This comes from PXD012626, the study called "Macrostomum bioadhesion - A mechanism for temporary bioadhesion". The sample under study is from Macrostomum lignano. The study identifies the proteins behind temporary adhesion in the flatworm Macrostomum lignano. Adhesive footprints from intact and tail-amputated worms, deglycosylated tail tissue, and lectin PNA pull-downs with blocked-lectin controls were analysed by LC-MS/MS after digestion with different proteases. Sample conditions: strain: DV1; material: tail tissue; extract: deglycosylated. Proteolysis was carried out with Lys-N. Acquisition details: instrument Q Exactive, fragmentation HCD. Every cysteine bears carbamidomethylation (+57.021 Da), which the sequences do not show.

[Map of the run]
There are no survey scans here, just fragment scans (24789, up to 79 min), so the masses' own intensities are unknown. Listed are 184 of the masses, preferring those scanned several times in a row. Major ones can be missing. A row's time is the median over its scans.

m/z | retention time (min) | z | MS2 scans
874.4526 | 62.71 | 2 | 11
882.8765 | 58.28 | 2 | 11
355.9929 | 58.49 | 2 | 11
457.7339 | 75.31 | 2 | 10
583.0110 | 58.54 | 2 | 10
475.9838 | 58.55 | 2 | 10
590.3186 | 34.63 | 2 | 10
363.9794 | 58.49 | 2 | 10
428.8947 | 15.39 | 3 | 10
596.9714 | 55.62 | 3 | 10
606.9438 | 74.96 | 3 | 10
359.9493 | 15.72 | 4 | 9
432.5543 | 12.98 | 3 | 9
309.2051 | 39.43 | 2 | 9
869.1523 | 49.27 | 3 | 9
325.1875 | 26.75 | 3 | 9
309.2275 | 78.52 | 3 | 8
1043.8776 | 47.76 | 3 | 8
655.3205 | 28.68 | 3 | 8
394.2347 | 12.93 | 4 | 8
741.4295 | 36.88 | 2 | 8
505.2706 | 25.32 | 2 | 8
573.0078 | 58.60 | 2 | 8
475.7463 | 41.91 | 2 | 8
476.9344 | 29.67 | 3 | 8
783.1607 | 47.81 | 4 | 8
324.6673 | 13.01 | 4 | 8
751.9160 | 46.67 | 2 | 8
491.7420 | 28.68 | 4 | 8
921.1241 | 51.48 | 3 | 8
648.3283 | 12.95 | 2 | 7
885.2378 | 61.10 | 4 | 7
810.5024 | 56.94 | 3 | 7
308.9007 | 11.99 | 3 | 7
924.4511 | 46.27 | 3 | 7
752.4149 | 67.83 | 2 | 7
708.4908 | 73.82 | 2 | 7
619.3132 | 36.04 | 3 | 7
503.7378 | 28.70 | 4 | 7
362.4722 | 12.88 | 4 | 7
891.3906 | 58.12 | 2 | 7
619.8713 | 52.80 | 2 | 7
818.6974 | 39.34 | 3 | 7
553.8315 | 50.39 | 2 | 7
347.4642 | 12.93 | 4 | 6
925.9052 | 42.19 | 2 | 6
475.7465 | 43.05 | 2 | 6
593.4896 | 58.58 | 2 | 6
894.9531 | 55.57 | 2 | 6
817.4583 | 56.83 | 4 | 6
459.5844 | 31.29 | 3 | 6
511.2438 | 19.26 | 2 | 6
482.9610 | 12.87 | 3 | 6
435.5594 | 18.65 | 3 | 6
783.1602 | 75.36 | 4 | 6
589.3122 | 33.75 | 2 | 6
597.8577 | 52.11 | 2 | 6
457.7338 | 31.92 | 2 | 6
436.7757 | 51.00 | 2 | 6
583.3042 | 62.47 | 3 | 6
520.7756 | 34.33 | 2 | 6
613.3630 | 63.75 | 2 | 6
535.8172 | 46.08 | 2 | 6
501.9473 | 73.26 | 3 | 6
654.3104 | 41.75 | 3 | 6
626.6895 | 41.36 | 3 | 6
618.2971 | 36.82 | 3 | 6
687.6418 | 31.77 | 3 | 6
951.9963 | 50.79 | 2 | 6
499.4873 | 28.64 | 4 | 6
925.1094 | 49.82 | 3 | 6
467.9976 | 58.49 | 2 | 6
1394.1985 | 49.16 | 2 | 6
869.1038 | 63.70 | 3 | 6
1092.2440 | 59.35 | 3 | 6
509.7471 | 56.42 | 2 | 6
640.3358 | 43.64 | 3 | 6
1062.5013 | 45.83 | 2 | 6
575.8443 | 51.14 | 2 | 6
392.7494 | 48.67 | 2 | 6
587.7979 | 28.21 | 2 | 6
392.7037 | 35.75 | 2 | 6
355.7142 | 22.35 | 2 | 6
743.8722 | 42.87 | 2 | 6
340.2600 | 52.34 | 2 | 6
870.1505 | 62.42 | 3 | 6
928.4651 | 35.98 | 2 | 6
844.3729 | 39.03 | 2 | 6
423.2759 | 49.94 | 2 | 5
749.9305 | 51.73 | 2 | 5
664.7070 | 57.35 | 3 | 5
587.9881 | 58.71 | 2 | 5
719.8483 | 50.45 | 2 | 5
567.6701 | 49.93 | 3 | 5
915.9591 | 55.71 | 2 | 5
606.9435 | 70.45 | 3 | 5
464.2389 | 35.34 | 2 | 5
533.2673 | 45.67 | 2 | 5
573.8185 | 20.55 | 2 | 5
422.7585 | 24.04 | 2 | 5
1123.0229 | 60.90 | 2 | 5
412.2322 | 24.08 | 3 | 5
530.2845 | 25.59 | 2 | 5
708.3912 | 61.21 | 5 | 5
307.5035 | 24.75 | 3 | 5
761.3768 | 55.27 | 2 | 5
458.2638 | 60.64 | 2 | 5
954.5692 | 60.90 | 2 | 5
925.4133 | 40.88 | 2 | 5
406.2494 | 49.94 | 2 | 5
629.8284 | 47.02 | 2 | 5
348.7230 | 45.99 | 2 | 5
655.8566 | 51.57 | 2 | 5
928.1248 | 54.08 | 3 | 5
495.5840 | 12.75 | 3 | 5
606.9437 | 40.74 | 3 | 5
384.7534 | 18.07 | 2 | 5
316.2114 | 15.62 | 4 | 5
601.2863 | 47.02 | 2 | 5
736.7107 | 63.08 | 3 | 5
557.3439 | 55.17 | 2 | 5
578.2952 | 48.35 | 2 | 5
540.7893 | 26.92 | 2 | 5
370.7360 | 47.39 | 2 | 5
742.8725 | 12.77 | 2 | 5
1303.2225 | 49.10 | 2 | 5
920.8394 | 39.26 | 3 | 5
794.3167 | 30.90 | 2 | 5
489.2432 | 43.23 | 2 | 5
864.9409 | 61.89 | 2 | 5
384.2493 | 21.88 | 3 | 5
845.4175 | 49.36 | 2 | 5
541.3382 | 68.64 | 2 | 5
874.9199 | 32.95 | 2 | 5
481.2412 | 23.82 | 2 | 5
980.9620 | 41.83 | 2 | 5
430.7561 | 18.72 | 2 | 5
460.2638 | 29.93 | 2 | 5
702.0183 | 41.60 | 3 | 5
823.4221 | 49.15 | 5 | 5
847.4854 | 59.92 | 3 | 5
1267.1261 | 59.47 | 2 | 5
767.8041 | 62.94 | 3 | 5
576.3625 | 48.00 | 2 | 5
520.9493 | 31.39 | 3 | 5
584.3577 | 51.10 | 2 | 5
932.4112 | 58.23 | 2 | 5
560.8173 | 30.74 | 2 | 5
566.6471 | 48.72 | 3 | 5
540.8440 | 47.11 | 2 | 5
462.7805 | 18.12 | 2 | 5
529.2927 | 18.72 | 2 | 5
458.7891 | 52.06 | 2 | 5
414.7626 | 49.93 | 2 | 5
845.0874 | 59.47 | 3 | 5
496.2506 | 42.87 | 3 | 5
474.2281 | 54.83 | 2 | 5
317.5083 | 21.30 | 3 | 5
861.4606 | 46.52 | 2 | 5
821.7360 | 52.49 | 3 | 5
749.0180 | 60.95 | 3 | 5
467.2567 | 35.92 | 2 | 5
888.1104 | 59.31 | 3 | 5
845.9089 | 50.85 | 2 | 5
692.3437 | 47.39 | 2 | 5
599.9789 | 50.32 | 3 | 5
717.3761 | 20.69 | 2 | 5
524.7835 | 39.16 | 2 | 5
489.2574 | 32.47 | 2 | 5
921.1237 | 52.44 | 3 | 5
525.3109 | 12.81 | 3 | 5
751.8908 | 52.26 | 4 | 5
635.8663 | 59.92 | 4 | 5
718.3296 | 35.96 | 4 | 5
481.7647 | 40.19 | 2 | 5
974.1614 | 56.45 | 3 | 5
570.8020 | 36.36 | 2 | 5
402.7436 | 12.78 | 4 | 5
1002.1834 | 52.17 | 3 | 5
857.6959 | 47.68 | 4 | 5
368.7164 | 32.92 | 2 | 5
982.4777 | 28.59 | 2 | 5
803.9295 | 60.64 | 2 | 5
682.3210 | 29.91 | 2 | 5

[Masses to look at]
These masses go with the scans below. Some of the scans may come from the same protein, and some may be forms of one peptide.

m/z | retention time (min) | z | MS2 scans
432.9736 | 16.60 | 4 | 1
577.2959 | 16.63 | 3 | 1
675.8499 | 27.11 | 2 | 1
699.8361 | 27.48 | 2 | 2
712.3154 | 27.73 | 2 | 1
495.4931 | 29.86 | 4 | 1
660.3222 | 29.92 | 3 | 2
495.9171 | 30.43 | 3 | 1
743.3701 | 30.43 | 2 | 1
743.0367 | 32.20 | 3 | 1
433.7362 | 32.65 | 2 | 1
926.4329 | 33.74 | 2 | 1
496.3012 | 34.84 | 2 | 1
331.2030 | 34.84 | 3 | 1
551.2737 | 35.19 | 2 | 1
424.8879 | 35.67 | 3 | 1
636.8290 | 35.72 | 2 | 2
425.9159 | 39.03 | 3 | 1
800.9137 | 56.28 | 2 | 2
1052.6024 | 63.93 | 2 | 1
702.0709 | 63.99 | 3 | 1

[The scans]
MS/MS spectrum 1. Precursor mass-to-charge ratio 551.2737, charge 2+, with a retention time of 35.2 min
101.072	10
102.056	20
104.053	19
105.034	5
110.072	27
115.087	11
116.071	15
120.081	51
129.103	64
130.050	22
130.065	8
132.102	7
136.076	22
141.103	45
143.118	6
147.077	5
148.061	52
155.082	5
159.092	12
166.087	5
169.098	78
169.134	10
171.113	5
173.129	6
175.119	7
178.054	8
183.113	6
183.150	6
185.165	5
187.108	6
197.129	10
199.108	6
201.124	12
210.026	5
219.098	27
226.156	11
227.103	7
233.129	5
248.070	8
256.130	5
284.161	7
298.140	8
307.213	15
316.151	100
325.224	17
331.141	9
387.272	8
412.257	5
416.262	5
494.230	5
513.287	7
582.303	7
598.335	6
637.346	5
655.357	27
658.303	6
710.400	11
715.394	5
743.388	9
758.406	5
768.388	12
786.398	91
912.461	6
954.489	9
Likeliest peptide: KPVSWGMPAE (99%)
Source protein: Mesencephalic astrocyte-derived neurotrophic factor homolog (A0A1I8HMC0)
Assigned peaks:
ion	m/z
y3	316.15
b7	786.40
int(PA)	169.10
y1	148.06
int(PA-28)	141.10
y2	219.10
b6	655.36
y1-18	130.05
Imm-E	102.06
Imm-M	104.05
b3	325.22
b3-18	307.21
Imm-W	159.09
b7-18	768.39
b2	226.16
int(PV-28)	169.13
int(PV)	197.13
b9	954.49
int(SWG)	331.14
y3-18	298.14
int(PVS)	284.16
int(PVSWGM)	658.30
b5	598.34
int(VS)	187.11
a7	758.41
b4	412.26
b6-18	637.35

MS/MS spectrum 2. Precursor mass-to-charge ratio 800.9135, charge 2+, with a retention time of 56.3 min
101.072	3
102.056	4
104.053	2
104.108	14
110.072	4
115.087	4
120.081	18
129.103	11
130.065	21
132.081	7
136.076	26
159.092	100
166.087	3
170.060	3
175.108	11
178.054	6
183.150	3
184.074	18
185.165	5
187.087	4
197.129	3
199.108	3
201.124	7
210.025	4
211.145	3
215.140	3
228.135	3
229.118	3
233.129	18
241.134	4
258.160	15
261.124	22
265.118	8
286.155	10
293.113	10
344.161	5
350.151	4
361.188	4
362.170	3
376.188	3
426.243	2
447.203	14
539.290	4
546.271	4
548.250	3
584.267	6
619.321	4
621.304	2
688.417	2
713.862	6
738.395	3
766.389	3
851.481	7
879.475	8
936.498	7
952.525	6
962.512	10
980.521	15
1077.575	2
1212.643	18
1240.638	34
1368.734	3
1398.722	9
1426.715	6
Likeliest peptide: unidentified

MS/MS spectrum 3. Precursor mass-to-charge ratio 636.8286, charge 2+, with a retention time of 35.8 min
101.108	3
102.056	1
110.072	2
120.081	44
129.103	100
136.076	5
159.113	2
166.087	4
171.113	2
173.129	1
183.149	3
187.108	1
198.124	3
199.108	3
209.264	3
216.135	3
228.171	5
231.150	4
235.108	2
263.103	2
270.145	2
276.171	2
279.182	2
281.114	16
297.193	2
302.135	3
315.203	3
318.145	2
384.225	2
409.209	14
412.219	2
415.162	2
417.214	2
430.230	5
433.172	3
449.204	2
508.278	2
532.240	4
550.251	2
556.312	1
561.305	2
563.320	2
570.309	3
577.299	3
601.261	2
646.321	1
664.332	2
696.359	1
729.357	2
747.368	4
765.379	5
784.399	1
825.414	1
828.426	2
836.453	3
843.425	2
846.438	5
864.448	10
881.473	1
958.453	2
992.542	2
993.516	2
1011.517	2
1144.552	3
Likeliest peptide: KSVDFSTVKFD (99%)
Source protein: Mesencephalic astrocyte-derived neurotrophic factor homolog (A0A1I8HMC0)
Assigned peaks:
ion	m/z
Imm-F	120.08
y2	281.11
y3	409.21
b8	864.45
b4	430.23
int(VK)	228.17
b8-18	846.44
b7	765.38
b7-18	747.37
b2-18	198.12
a1	101.11
b2	216.14
int(SVD)	302.14
b10^2+	570.31
b5	577.30
b2-17	199.11
a8	836.45
b3	315.20
y10	1144.55
int(SVDF)	449.20
b9	992.54
y2-18	263.10
int(KF)	276.17
b3-18	297.19
b6	664.33
y4	508.28
b4-18	412.22
y8	958.45
int(FS)	235.11
y7	843.43
b10-18^2+	561.31
int(SV-28)	159.11
y7-18	825.41
y6	696.36
int(SV)	187.11
b6-18	646.32

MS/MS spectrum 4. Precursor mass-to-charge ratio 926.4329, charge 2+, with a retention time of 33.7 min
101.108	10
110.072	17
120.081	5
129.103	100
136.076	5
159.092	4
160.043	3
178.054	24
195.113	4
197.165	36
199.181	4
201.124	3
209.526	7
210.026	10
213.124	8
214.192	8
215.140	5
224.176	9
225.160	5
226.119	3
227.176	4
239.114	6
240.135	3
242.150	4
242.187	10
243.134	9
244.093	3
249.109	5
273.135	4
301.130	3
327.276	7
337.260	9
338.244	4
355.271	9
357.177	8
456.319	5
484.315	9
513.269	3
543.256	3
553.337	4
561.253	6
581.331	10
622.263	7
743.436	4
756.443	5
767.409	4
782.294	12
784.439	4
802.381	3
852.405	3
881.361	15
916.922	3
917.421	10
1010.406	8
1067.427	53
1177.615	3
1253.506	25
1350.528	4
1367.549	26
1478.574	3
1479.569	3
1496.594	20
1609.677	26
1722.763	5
Likeliest peptide: KILENWGEVCRGCTE via the M+1 peak (99%)
Source protein: Mesencephalic astrocyte-derived neurotrophic factor homolog (A0A1I8HMC0)
Assigned peaks:
ion	m/z
y9	1067.43
y11	1367.55
y13	1609.68
y10	1253.51
y12	1496.59
y7	881.36
y6	782.29
precursor-17^2+	917.42
a1	101.11
b5-17	581.33
b2	242.19
b4	484.32
b3	355.27
b3-18	337.26
b2-18	224.18
int(LE)	243.13
int(LEN)	357.18
a2	214.19
y8	1010.41
y5	622.26
a3	327.28
y14	1722.76
a4	456.32
y2	249.11
int(LE-28)	215.14
b2-17	225.16
a6	756.44
b6	784.44
b6-17	767.41
int(IL)	227.18
int(NW-28)	273.14
y11-17	1350.53
Imm-W	159.09
b3-17	338.24
int(IL-28)	199.18
int(EN)	244.09
precursor-18^2+	916.92
b14^2+	852.41
int(NW)	301.13
y12-17	1479.57
y12-18	1478.57
int(LENW)	543.26

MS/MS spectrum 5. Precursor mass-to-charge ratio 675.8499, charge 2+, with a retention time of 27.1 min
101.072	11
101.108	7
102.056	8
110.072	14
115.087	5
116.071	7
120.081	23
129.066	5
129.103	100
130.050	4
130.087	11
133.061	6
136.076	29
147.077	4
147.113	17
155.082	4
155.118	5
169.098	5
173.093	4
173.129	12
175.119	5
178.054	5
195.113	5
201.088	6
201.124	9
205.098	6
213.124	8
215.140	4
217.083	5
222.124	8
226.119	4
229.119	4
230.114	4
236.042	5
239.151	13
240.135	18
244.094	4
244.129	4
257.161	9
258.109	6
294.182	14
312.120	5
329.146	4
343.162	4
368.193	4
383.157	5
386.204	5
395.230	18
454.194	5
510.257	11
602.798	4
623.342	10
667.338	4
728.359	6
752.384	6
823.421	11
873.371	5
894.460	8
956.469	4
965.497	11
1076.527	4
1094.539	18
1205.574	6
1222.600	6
Likeliest peptide: KQEAAAEIDTFK (99%)
Source protein: V-type proton ATPase subunit G (BOX15_Mlig008207g1, A0A267DRM6)
Assigned peaks:
ion	m/z
y1-18	129.10
Imm-F	120.08
b2-17	240.14
y3	395.23
y10	1094.54
y1	147.11
y2	294.18
b2-18	239.15
y4	510.26
y9	965.50
y7	823.42
Imm-Q	101.07
y1-17	130.09
y5	623.34
int(ID-28)	201.12
b2	257.16
y8	894.46
Imm-E	102.06
a1	101.11
y6	752.38
y11-17	1205.57
int(QE)	258.11
b7	728.36
int(EA)	201.09
y11	1222.60
int(DT)	217.08
b3	386.20
int(EAAA)	343.16
int(EA-28)	173.09
b11^2+	602.80
precursor-17^2+	667.34
b9	956.47
b3-18	368.19
int(ID)	229.12
y10-18	1076.53
int(QE-28)	230.11
int(QEA)	329.15

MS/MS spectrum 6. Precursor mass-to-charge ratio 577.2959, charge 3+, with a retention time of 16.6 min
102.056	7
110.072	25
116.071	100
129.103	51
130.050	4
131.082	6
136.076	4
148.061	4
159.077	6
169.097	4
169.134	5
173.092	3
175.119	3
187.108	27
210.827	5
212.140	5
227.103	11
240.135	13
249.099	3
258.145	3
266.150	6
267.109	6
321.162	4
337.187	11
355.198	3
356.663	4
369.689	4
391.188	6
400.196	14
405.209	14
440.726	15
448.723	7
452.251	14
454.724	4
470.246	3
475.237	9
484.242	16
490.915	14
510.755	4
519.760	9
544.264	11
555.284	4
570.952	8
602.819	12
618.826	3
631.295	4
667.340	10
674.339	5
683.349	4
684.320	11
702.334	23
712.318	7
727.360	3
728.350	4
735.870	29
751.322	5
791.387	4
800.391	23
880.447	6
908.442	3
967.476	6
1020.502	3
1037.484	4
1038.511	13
Likeliest peptide: KEHEARILGSRTDSE via the M+2 peak (90%)
Source protein: V-type proton ATPase subunit G (BOX15_Mlig008207g1, A0A267DRM6)
Assigned peaks:
ion	m/z
y13^2+	735.87
Imm-H	110.07
y14^2+	800.39
y13^3+	490.92
b2-18	240.14
y11^2+	602.82
y12^2+	667.34
precursor-17^3+	570.95
Imm-E	102.06
y7	751.32
y14-18^2+	791.39
y1	148.06
y1-18	130.05
y13-17^2+	727.36
b2	258.15

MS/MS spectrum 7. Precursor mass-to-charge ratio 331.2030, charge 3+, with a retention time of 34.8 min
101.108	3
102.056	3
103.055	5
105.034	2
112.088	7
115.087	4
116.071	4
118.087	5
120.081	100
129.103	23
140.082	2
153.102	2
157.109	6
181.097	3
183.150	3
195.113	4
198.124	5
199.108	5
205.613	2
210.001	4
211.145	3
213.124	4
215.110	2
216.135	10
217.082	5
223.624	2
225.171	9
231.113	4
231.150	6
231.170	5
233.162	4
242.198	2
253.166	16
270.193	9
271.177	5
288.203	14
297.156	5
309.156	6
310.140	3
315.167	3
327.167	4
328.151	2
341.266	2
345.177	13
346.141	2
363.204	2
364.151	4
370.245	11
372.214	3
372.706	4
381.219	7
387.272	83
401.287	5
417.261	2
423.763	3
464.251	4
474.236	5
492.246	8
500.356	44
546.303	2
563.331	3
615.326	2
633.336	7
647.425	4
Likeliest peptide: KSEFIRLV (99%)
Source protein: Mesencephalic astrocyte-derived neurotrophic factor homolog (A0A1I8HMC0)
Assigned peaks:
ion	m/z
Imm-F	120.08
y3	387.27
y4	500.36
b3	345.18
y3-17	370.25
b2	216.14
int(IR)	270.19
b4	492.25
b6^2+	381.22
Imm-R-17	112.09
b2-18	198.12
y1	118.09
int(SE)	217.08
b4-18	474.24
b2-17	199.11
y2	231.17
b3-18	327.17
b6-17^2+	372.71
y5	647.43
int(SEF)	364.15
a4	464.25
a1	101.11
Imm-E	102.06
b6-18^2+	372.21
b3-17	328.15
int(FIR)	417.26
int(IR-28)	242.20
int(SEF-18)	346.14
int(EFIR)	546.30

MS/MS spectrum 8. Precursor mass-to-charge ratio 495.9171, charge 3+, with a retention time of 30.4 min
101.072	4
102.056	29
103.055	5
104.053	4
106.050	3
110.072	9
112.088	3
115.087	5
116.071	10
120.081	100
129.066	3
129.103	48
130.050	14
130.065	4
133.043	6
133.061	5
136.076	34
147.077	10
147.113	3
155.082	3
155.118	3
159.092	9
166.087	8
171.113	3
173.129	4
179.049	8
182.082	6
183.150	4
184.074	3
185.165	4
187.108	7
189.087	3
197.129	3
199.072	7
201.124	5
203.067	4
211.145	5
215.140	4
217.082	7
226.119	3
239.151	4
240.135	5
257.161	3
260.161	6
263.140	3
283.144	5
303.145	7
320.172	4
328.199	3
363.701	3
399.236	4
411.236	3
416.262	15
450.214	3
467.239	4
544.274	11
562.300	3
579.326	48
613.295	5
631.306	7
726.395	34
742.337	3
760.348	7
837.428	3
Likeliest peptide: KQATDSEFYRLQ (99%)
Source protein: PHB domain-containing protein (A0A1I8IS97)
Assigned peaks:
ion	m/z
Imm-F	120.08
y4	579.33
y5	726.40
Imm-Y	136.08
Imm-E	102.06
y3	416.26
y1-17	130.05
b5	544.27
y1	147.08
b7	760.35
int(TD-18)	199.07
int(TD)	217.08
b6	631.31
y2	260.16
b2-17	240.14
b6-18	613.30
int(DS)	203.07
Imm-Q	101.07
int(FYR)	467.24
y3-17	399.24
int(YR)	320.17
b2-18	239.15
y6-18	837.43
b7-18	742.34
Imm-R-17	112.09
b2	257.16
y4-17	562.30
int(TD-28)	189.09
y5^2+	363.70
b4-18	411.24
b3	328.20
y1-18	129.07

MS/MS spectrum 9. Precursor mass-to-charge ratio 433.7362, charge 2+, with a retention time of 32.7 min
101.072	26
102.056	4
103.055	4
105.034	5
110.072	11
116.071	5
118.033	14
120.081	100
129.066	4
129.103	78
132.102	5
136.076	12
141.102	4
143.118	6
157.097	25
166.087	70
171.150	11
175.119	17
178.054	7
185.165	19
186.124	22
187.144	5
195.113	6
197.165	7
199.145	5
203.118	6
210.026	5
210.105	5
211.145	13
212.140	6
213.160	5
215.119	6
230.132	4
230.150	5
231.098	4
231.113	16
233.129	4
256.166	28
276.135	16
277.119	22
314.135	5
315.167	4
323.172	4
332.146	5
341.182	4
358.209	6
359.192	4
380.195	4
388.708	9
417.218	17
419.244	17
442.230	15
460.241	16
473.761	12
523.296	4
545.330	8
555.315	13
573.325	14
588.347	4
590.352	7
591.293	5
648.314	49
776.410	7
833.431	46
Likeliest peptide: KTETIQF (99%)
Source protein: CTCK domain-containing protein (BOX15_Mlig003285g2, A0A267DH00)
Assigned peaks:
ion	m/z
Imm-F	120.08
y1	166.09
Imm-Q	101.07
y2-17	277.12
b4	460.24
y2-18	276.14
b4-18	442.23
b5	573.33
b5-18	555.32
a5	545.33
b2-18	212.14
b2	230.15
int(TET)	332.15
int(TET-18)	314.14
b3-18	341.18
b3	359.19
Imm-E	102.06

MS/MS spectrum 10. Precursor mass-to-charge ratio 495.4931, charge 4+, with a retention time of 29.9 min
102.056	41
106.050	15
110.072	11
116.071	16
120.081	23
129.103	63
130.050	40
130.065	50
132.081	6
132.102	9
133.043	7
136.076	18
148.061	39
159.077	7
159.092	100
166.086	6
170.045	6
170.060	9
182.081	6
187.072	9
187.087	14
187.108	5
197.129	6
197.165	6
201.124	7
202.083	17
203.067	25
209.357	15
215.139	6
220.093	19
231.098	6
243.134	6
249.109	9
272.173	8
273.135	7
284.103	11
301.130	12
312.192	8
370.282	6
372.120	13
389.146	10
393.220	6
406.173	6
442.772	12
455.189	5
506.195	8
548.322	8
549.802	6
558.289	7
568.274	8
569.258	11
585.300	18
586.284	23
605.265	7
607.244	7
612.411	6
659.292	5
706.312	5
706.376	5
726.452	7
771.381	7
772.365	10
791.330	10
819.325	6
Likeliest peptide: KKILENWGEVCRGCTE (90%)
Source protein: Mesencephalic astrocyte-derived neurotrophic factor homolog (A0A1I8HMC0)
Assigned peaks:
ion	m/z
Imm-W	159.09
b2^2+	129.10
Imm-E	102.06
y1-18	130.05
y1	148.06
y2	249.11
Imm-C(cam)	133.04
b6	726.45
b5	612.41
y2-18	231.10
b9^2+	549.80
b3	370.28

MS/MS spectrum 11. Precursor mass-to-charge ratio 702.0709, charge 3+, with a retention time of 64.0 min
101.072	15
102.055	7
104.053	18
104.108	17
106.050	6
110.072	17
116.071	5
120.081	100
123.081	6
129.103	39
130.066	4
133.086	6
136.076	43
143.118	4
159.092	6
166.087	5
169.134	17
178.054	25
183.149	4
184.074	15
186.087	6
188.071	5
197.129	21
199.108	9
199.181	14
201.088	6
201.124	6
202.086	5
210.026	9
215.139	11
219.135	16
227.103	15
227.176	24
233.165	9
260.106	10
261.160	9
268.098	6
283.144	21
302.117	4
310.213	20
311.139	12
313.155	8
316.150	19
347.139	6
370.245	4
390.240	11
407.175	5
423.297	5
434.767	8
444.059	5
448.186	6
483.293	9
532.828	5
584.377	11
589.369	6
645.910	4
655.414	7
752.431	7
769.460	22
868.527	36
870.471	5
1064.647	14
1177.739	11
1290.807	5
Likeliest peptide: KLQTIANVPVLITSMQFLS via the M+1 peak (99%)
Source protein: CTCK domain-containing protein (BOX15_Mlig003285g2, A0A267DH00)
Assigned peaks:
ion	m/z
Imm-F	120.08
b8	868.53
b7	769.46
int(PVL)	310.21
Imm-M	104.05
y2	219.14
Imm-Q	101.07
b10	1064.65
b11	1177.74
b5	584.38
b9^2+	483.29
b8^2+	434.77
b7-17	752.43
b6	655.41
b11^2+	589.37
int(TSMQ)	448.19
y2-18	201.12
int(SMQ)	347.14
y1	106.05
b12	1290.81
int(MQF)	407.18
b10^2+	532.83
int(PVLI)	423.30
b12^2+	645.91
b3	370.25

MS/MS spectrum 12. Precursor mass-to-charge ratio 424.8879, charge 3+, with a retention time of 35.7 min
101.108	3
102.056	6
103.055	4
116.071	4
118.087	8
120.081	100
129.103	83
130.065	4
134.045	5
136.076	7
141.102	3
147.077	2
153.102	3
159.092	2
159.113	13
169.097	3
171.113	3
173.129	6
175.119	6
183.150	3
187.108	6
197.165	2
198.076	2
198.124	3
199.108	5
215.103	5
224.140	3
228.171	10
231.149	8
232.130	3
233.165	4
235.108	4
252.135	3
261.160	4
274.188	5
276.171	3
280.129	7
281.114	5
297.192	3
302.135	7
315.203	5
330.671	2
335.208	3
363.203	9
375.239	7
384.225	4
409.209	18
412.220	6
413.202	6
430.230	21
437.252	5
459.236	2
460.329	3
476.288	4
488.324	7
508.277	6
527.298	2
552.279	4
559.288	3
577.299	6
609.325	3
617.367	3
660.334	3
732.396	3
The same neutral mass as scan 3, in a different charge state and at about the same time. Shared peaks include scan 3's b3, b4, b5, y2, y3 and y4.
Likeliest peptide: KSVDFSTVKFD (99%)
Source protein: Mesencephalic astrocyte-derived neurotrophic factor homolog (A0A1I8HMC0)
Assigned peaks:
ion	m/z
Imm-F	120.08
b4	430.23
y3	409.21
int(SV-28)	159.11
int(VK)	228.17
int(VKF)	375.24
int(SVD)	302.14
b5	577.30
y4	508.28
b4-17	413.20
b4-18	412.22
int(SV)	187.11
y2	281.11
b2-17	199.11
int(VD)	215.10
b3	315.20
y1	134.05
int(FS)	235.11
int(TVKF)	476.29
y5	609.33
int(SV-18)	169.10
b3-18	297.19
int(KF)	276.17
b2-18	198.12
a1	101.11
b5-18	559.29

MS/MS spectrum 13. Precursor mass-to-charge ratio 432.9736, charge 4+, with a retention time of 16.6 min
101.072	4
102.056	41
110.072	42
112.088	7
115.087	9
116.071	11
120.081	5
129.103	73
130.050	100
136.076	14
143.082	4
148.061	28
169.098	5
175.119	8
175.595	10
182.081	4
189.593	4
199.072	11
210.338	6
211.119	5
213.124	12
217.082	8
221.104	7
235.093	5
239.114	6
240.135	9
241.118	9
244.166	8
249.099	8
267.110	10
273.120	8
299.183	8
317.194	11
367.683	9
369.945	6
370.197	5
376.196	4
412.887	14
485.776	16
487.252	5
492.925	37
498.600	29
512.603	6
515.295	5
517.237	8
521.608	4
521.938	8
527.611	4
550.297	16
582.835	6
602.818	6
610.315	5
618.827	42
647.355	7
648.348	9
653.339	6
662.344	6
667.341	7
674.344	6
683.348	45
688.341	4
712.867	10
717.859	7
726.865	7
Likeliest peptide: KEHEARILGSRTDSE via the M+1 peak (90%)
Source protein: V-type proton ATPase subunit G (BOX15_Mlig008207g1, A0A267DRM6)
Assigned peaks:
ion	m/z
y1-18	130.05
Imm-H	110.07
Imm-E	102.06
b13^3+	498.60
y1	148.06
b2-17	241.12
b2-18	240.14
b6-17^2+	367.68
y2-18	217.08
Imm-R-17	112.09
y12^2+	667.34
y13-18^2+	726.87
y11^2+	602.82
y2	235.09
b3-17^2+	189.59
b14^3+	527.61
b6^2+	376.20

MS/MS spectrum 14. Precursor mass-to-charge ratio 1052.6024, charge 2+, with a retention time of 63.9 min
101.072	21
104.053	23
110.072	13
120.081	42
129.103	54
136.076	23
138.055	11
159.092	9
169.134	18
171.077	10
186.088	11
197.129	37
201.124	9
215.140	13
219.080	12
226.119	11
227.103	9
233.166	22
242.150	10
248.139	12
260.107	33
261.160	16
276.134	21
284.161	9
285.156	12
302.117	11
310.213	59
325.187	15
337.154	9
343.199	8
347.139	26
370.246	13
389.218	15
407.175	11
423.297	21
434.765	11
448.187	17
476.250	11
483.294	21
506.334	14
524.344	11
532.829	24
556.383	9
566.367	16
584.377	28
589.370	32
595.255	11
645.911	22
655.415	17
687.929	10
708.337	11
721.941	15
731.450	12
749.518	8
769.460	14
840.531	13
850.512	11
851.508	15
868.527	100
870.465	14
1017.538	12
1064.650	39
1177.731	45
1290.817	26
Likeliest peptide: KLQTIANVPVLITSMQFLS via the M+1 peak (99%)
Source protein: CTCK domain-containing protein (BOX15_Mlig003285g2, A0A267DH00)
Assigned peaks:
ion	m/z
b8	868.53
int(PVL)	310.21
b11	1177.73
Imm-F	120.08
b10	1064.65
int(VP)	197.13
int(MQ)	260.11
b11^2+	589.37
b5	584.38
int(SMQ)	347.14
b12	1290.82
b10^2+	532.83
Imm-M	104.05
int(FL-28)	233.17
b12^2+	645.91
Imm-Q	101.07
int(QF)	276.13
int(PVLI)	423.30
b9^2+	483.29
int(VP-28)	169.13
int(TSMQ)	448.19
b6	655.42
b5-18	566.37
int(FL)	261.16
int(LQT-18)	325.19
int(QFL)	389.22
b8-17	851.51
b7	769.46
int(TI)	215.14
a8	840.53
b3	370.25
int(QF-28)	248.14
int(ANV)	285.16
int(SM)	219.08
int(PVLIT)	524.34
b8-18	850.51
y4-18	476.25
int(AN)	186.09
int(MQF)	407.18
b13-17^2+	687.93
int(LQ)	242.15
a5	556.38
y2-18	201.12
int(LQT)	343.20

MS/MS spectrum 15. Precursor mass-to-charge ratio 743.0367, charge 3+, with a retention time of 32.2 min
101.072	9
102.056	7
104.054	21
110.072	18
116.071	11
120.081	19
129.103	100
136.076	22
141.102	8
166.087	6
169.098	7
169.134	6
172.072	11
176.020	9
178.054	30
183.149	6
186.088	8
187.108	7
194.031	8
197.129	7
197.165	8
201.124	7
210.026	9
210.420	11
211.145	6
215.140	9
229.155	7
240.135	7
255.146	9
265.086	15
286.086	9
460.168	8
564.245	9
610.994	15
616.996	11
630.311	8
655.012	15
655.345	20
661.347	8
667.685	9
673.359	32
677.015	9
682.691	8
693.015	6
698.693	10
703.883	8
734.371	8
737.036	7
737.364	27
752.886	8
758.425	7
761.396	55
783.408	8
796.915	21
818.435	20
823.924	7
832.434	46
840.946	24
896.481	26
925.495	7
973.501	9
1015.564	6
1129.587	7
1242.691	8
Likeliest peptide: KFVRRFENSLEDAAKGNMD (90%)
Source protein: Mesencephalic astrocyte-derived neurotrophic factor homolog (A0A1I8HMC0)
Assigned peaks:
ion	m/z
b12^2+	761.40
b14^2+	832.43
precursor-17^3+	737.36
b15^2+	896.48
b13^2+	796.92
Imm-M	104.05
Imm-F	120.08
y2	265.09
b17-17^2+	973.50
y5	564.25
b11^2+	703.88
b12-17^2+	752.89
Imm-E	102.06
b14-17^2+	823.92
precursor-18^3+	737.04

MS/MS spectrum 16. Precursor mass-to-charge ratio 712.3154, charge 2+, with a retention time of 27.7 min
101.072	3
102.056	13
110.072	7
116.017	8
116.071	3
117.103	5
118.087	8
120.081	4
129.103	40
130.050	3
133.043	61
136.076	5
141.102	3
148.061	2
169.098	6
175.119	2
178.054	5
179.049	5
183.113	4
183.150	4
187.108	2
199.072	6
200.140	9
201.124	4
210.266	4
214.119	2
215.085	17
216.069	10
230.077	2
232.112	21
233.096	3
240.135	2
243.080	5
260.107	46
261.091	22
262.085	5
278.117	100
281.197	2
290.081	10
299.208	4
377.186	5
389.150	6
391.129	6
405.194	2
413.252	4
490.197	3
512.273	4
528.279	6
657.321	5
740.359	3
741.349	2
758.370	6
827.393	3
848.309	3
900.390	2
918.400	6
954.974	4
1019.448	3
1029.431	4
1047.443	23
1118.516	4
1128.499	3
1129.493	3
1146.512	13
Likeliest peptide: AKVNDETCEVCV (99%)
Source protein: Mesencephalic astrocyte-derived neurotrophic factor homolog (A0A1I8HMC0)
Assigned peaks:
ion	m/z
y2	278.12
Imm-C(cam)	133.04
y2-18	260.11
b9	1047.44
Imm-E	102.06
b10	1146.51
b2	200.14
y1	118.09
int(CEV)	389.15
int(ETC)	391.13
b8	918.40
b7	758.37
b5	528.28
b6	657.32
y3	377.19
b2-17	183.11
a10	1118.52
b4	413.25
b9-18	1029.43
b3	299.21
b7-18	740.36
b10-17	1129.49
int(TCEV)	490.20
b10-18	1128.50
a9	1019.45
b8-18	900.39
b7-17	741.35
b3-18	281.20

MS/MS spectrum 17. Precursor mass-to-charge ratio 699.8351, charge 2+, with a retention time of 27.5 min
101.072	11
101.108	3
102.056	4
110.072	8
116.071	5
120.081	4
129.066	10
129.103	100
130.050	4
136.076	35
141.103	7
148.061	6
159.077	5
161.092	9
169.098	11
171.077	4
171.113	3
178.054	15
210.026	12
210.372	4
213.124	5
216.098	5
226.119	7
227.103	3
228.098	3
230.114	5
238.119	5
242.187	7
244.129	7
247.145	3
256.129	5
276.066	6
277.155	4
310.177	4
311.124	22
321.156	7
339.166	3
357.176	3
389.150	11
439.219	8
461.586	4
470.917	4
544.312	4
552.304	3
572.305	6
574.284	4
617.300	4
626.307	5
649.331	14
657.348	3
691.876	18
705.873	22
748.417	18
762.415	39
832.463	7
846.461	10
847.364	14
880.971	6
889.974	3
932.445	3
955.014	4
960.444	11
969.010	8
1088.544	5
Likeliest peptide: KDSQICDLKYE (99%)
Source protein: Mesencephalic astrocyte-derived neurotrophic factor homolog (A0A1I8HMC0)
Assigned peaks:
ion	m/z
Imm-Y	136.08
y2	311.12
b7	847.36
Imm-Q	101.07
b8	960.44
int(ICD)	389.15
y3	439.22
b2-18	226.12
b2	244.13
y1	148.06
b5	572.31
b10^2+	626.31
b9	1088.54
y1-18	130.05
Imm-E	102.06
b10-18^2+	617.30
a5	544.31
a1	101.11
y4	552.30
b2-17	227.10

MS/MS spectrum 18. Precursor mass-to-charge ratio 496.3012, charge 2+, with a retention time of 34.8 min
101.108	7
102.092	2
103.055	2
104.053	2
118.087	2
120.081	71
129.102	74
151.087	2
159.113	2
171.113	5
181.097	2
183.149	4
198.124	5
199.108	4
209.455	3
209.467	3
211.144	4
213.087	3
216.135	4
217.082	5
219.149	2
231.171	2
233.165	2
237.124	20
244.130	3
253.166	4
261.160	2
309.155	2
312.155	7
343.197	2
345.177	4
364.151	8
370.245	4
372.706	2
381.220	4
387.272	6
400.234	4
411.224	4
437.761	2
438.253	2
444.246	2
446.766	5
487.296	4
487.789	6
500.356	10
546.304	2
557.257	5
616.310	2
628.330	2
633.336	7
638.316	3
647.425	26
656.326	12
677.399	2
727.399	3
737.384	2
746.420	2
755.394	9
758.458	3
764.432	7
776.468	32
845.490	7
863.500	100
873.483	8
The same neutral mass as scan 7, at another charge and at about the same time. The peaks in common include that scan's b2, b3, b6^2+, y1, y2, y3, y4 and y5.
Likeliest peptide: KSEFIRLV (99%)
Source protein: Mesencephalic astrocyte-derived neurotrophic factor homolog (A0A1I8HMC0)
Assigned peaks:
ion	m/z
y7	863.50
Imm-F	120.08
y6	776.47
y5	647.43
y4	500.36
int(SEF)	364.15
y7-18	845.49
a1	101.11
precursor-17^2+	487.79
y3	387.27
b2-18	198.12
int(SE)	217.08
b2	216.14
b2-17	199.11
b6^2+	381.22
b3	345.18
y3-17	370.25
precursor-18^2+	487.30
y6-18	758.46
int(EFIR)	546.30
y2	231.17
int(FI)	261.16
int(FI-28)	233.17
b7^2+	437.76
b6-17^2+	372.71
y1	118.09

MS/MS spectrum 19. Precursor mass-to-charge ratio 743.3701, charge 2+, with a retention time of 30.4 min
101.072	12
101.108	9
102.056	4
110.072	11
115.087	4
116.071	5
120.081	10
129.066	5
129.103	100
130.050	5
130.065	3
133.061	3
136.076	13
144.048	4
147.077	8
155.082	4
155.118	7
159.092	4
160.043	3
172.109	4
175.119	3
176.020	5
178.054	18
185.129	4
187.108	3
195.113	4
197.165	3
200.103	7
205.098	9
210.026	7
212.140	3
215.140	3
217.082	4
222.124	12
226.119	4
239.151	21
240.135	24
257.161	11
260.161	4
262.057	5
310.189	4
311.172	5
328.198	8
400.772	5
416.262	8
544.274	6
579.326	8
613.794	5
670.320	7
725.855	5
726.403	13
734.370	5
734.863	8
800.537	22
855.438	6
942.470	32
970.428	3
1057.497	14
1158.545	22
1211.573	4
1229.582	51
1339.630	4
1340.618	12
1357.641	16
Same neutral mass as scan 8, at another charge and at about the same time. The peaks in common include scan 8's b2, b3, b5, y1, y2, y3 and y4.
Likeliest peptide: KQATDSEFYRLQ (99%)
Source protein: PHB domain-containing protein (A0A1I8IS97)
Assigned peaks:
ion	m/z
y10	1229.58
y7	942.47
b2-17	240.14
y9	1158.55
b2-18	239.15
y11	1357.64
y8	1057.50
Imm-Y	136.08
Imm-Q	101.07
y11-17	1340.62
b2	257.16
Imm-F	120.08
a1	101.11
b3	328.20
precursor-17^2+	734.86
y3	416.26
y4	579.33
y1	147.08
y11-18^2+	670.32
int(QA)	200.10
y6	855.44
b5	544.27
b10^2+	613.79
b3-17	311.17
y1-17	130.05
y1-18	129.07
precursor-18^2+	734.37
y2	260.16
b3-18	310.19
y11-18	1339.63
Imm-E	102.06
int(QA-28)	172.11
int(TD)	217.08
y10-18	1211.57

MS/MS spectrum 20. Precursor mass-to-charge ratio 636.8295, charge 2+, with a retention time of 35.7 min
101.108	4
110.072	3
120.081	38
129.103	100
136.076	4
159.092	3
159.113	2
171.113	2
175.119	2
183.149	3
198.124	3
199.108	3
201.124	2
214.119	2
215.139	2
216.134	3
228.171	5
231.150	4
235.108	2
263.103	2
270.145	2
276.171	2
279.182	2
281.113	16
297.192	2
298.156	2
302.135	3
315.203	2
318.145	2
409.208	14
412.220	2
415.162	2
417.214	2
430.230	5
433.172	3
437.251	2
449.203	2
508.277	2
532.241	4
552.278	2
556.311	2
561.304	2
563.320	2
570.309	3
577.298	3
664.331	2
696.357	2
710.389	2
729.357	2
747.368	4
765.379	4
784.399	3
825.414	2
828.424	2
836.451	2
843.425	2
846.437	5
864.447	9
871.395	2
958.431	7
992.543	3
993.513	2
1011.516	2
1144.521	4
Same precursor as scan 3 and at about the same time. Recurring here: that scan's b8, b9, b10^2+, y2, y3, y4, y6 and y7.
Likeliest peptide: KSVDFSTVKFD (99%)
Source protein: Mesencephalic astrocyte-derived neurotrophic factor homolog (A0A1I8HMC0)
Assigned peaks:
ion	m/z
Imm-F	120.08
y2	281.11
y3	409.21
b8	864.45
int(VK)	228.17
b4	430.23
b8-18	846.44
b7	765.38
a1	101.11
b7-18	747.37
b2	216.13
b5	577.30
b10^2+	570.31
b2-17	199.11
b2-18	198.12
int(SVD)	302.14
b9	992.54
a8	836.45
int(SVDF)	449.20
b6	664.33
b10-18^2+	561.30
int(KF)	276.17
b4-18	412.22
b3	315.20
y4	508.28
y2-18	263.10
y7-18	825.41
b3-18	297.19
y7	843.43
int(FS)	235.11
int(TV)	201.12
y6	696.36

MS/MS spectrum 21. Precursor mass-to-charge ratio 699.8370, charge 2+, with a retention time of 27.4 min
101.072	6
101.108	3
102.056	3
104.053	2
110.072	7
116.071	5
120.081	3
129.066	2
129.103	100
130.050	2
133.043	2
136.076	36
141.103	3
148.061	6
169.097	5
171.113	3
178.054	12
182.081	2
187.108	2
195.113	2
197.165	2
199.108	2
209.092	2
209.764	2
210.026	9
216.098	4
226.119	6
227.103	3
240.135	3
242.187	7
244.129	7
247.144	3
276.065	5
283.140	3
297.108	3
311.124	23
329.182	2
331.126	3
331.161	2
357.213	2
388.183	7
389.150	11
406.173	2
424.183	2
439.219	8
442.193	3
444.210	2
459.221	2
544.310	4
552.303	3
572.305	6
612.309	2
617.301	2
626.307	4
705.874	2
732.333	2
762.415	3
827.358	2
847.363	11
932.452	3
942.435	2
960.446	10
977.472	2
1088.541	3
The same precursor as scan 17 and at about the same time. The peaks in common include that scan's b7, b8, b9, b10^2+, y1, y2, y3 and y4.
Likeliest peptide: KDSQICDLKYE (99%)
Source protein: Mesencephalic astrocyte-derived neurotrophic factor homolog (A0A1I8HMC0)
Assigned peaks:
ion	m/z
Imm-Y	136.08
y2	311.12
b7	847.36
int(ICD)	389.15
b8	960.45
y3	439.22
b2	244.13
y1	148.06
Imm-Q	101.07
b2-18	226.12
b5	572.31
b10^2+	626.31
a5	544.31
b9	1088.54
a1	101.11
b4-17	442.19
b2-17	227.10
a8	932.45
y4	552.30
Imm-E	102.06
int(DSQ)	331.13
int(SQI)	329.18
y1-18	130.05
int(DLK)	357.21
b7^2+	424.18
b10-18^2+	617.30
int(DSQI)	444.21
b4	459.22
y6	827.36
b8-18	942.44
b3	331.16
b6	732.33
Imm-C(cam)	133.04

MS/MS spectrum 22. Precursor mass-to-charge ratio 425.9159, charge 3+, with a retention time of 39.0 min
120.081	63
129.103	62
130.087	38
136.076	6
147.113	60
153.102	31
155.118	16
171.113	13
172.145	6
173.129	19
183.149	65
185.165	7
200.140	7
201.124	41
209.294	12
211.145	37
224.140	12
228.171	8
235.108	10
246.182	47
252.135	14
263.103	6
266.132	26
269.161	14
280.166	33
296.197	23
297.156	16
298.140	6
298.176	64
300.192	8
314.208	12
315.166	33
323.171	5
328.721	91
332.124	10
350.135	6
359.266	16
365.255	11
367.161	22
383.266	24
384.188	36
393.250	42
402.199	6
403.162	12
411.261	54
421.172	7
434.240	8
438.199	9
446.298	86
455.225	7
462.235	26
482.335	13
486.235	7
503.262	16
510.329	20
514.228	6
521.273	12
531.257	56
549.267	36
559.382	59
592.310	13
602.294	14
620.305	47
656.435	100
Likeliest peptide: KADFSAPLSLVK (99%)
Source protein: CTCK domain-containing protein (BOX15_Mlig003285g2, A0A267DH00)
Assigned peaks:
ion	m/z
y6	656.44
y6^2+	328.72
y4	446.30
int(PL-28)	183.15
int(PLS)	298.18
Imm-F	120.08
y1-18	129.10
y1	147.11
y5	559.38
b5-18	531.26
int(PLSL)	411.26
b6	620.31
y2	246.18
int(LS)	201.12
y1-17	130.09
int(PL)	211.15
b5	549.27
int(PLS-18)	280.17
b3	315.17
b5-18^2+	266.13
b4	462.24
int(LSL-18)	296.20
int(PLSLV)	510.33
int(LS-28)	173.13
y3	359.27
b3-18	297.16
b6-18	602.29
a6	592.31
int(LSL)	314.21
a5	521.27
int(FS)	235.11
int(DFS-18)	332.12
y2-18	228.17
a4	434.24
int(SLV)	300.19
int(ADFS)	421.17
b2	200.14
a2	172.15
int(DFS)	350.14
b3-17	298.14
int(DF)	263.10

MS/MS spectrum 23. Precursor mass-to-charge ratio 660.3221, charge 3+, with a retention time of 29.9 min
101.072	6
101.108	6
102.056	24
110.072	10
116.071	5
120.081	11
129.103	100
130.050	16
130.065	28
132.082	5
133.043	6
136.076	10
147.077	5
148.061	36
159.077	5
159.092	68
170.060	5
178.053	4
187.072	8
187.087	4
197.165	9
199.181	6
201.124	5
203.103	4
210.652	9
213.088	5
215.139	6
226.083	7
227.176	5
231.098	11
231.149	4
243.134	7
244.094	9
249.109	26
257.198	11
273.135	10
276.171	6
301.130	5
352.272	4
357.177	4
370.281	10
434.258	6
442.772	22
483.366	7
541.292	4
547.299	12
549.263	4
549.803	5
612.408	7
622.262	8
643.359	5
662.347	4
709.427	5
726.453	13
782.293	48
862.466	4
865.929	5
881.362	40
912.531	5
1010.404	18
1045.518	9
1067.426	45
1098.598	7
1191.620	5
The same neutral mass as scan 10, at another charge and at about the same time. Recurring here: scan 10's b2^2+, b3, b5, b6, b9^2+, y1 and y2.
Likeliest peptide: KKILENWGEVCRGCTE (99%)
Source protein: Mesencephalic astrocyte-derived neurotrophic factor homolog (A0A1I8HMC0)
Assigned peaks:
ion	m/z
b2^2+	129.10
Imm-W	159.09
y6	782.29
y9	1067.43
y7	881.36
y1	148.06
y2	249.11
Imm-E	102.06
y8	1010.40
y1-18	130.05
b6	726.45
y2-18	231.10
b2	257.20
b3	370.28
int(NW-28)	273.14
int(EN)	244.09
y5	622.26
int(GE)	187.07
b4	483.37
int(LE)	243.13
b5	612.41
b9	1098.60
int(EN-18)	226.08
int(IL-28)	199.18
Imm-C(cam)	133.04
a1	101.11
int(LE-28)	215.14
int(IL)	227.18
int(GE-28)	159.08
int(NW)	301.13
b14^2+	865.93
b9^2+	549.80
b7	912.53
b6-17	709.43
int(LEN)	357.18
b3-18	352.27
b9-17^2+	541.29

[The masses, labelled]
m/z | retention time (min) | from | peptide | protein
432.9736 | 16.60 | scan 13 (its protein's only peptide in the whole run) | KEHEARILGSRTDSE via the M+1 peak | V-type proton ATPase subunit G (A0A267DRM6) (rests on one peptide)
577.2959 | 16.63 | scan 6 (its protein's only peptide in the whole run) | KEHEARILGSRTDSE via the M+2 peak | V-type proton ATPase subunit G (A0A267DRM6) (rests on one peptide)
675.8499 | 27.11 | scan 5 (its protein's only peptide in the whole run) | KQEAAAEIDTFK | V-type proton ATPase subunit G (A0A267DRM6) (rests on one peptide)
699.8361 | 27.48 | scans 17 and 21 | KDSQICDLKYE | Mesencephalic astrocyte-derived neurotrophic factor homolog (A0A1I8HMC0)
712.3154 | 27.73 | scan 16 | AKVNDETCEVCV | Mesencephalic astrocyte-derived neurotrophic factor homolog (A0A1I8HMC0)
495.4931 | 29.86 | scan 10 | KKILENWGEVCRGCTE | Mesencephalic astrocyte-derived neurotrophic factor homolog (A0A1I8HMC0)
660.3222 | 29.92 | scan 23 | KKILENWGEVCRGCTE | Mesencephalic astrocyte-derived neurotrophic factor homolog (A0A1I8HMC0)
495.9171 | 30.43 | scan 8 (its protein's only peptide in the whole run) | KQATDSEFYRLQ | PHB domain-containing protein (A0A1I8IS97) (rests on one peptide)
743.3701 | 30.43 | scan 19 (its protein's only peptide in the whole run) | KQATDSEFYRLQ | PHB domain-containing protein (A0A1I8IS97) (rests on one peptide)
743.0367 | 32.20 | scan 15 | KFVRRFENSLEDAAKGNMD | Mesencephalic astrocyte-derived neurotrophic factor homolog (A0A1I8HMC0)
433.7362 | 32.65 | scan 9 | KTETIQF | CTCK domain-containing protein (A0A267DH00)
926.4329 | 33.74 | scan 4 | KILENWGEVCRGCTE via the M+1 peak | Mesencephalic astrocyte-derived neurotrophic factor homolog (A0A1I8HMC0)
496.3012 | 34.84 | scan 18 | KSEFIRLV | Mesencephalic astrocyte-derived neurotrophic factor homolog (A0A1I8HMC0)
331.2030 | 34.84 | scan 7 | KSEFIRLV | Mesencephalic astrocyte-derived neurotrophic factor homolog (A0A1I8HMC0)
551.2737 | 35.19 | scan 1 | KPVSWGMPAE | Mesencephalic astrocyte-derived neurotrophic factor homolog (A0A1I8HMC0)
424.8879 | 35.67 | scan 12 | KSVDFSTVKFD | Mesencephalic astrocyte-derived neurotrophic factor homolog (A0A1I8HMC0)
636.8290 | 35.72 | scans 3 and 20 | KSVDFSTVKFD | Mesencephalic astrocyte-derived neurotrophic factor homolog (A0A1I8HMC0)
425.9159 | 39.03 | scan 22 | KADFSAPLSLVK | CTCK domain-containing protein (A0A267DH00)
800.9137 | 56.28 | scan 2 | unknown | -
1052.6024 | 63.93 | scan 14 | KLQTIANVPVLITSMQFLS via the M+1 peak | CTCK domain-containing protein (A0A267DH00)
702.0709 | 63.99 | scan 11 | KLQTIANVPVLITSMQFLS via the M+1 peak | CTCK domain-containing protein (A0A267DH00)

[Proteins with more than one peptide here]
- Scans 1, 3, 4, 7, 10, 12, 15, 16, 17, 18, 20, 21 and 23: 8 peptides of Mesencephalic astrocyte-derived neurotrophic factor homolog (A0A1I8HMC0). These scans cover residues 18-48, 88-97, 106-127 and 135-158 of its 177 residues.
- Scans 5, 6 and 13: 2 peptides of V-type proton ATPase subunit G (BOX15_Mlig008207g1, A0A267DRM6). These scans cover residues 37-48 and 56-70 of its 116 residues.
- Scans 9, 11, 14 and 22: 3 peptides of CTCK domain-containing protein (BOX15_Mlig003285g2, A0A267DH00). These scans cover residues 49-55 and 71-101 of its 3866 residues.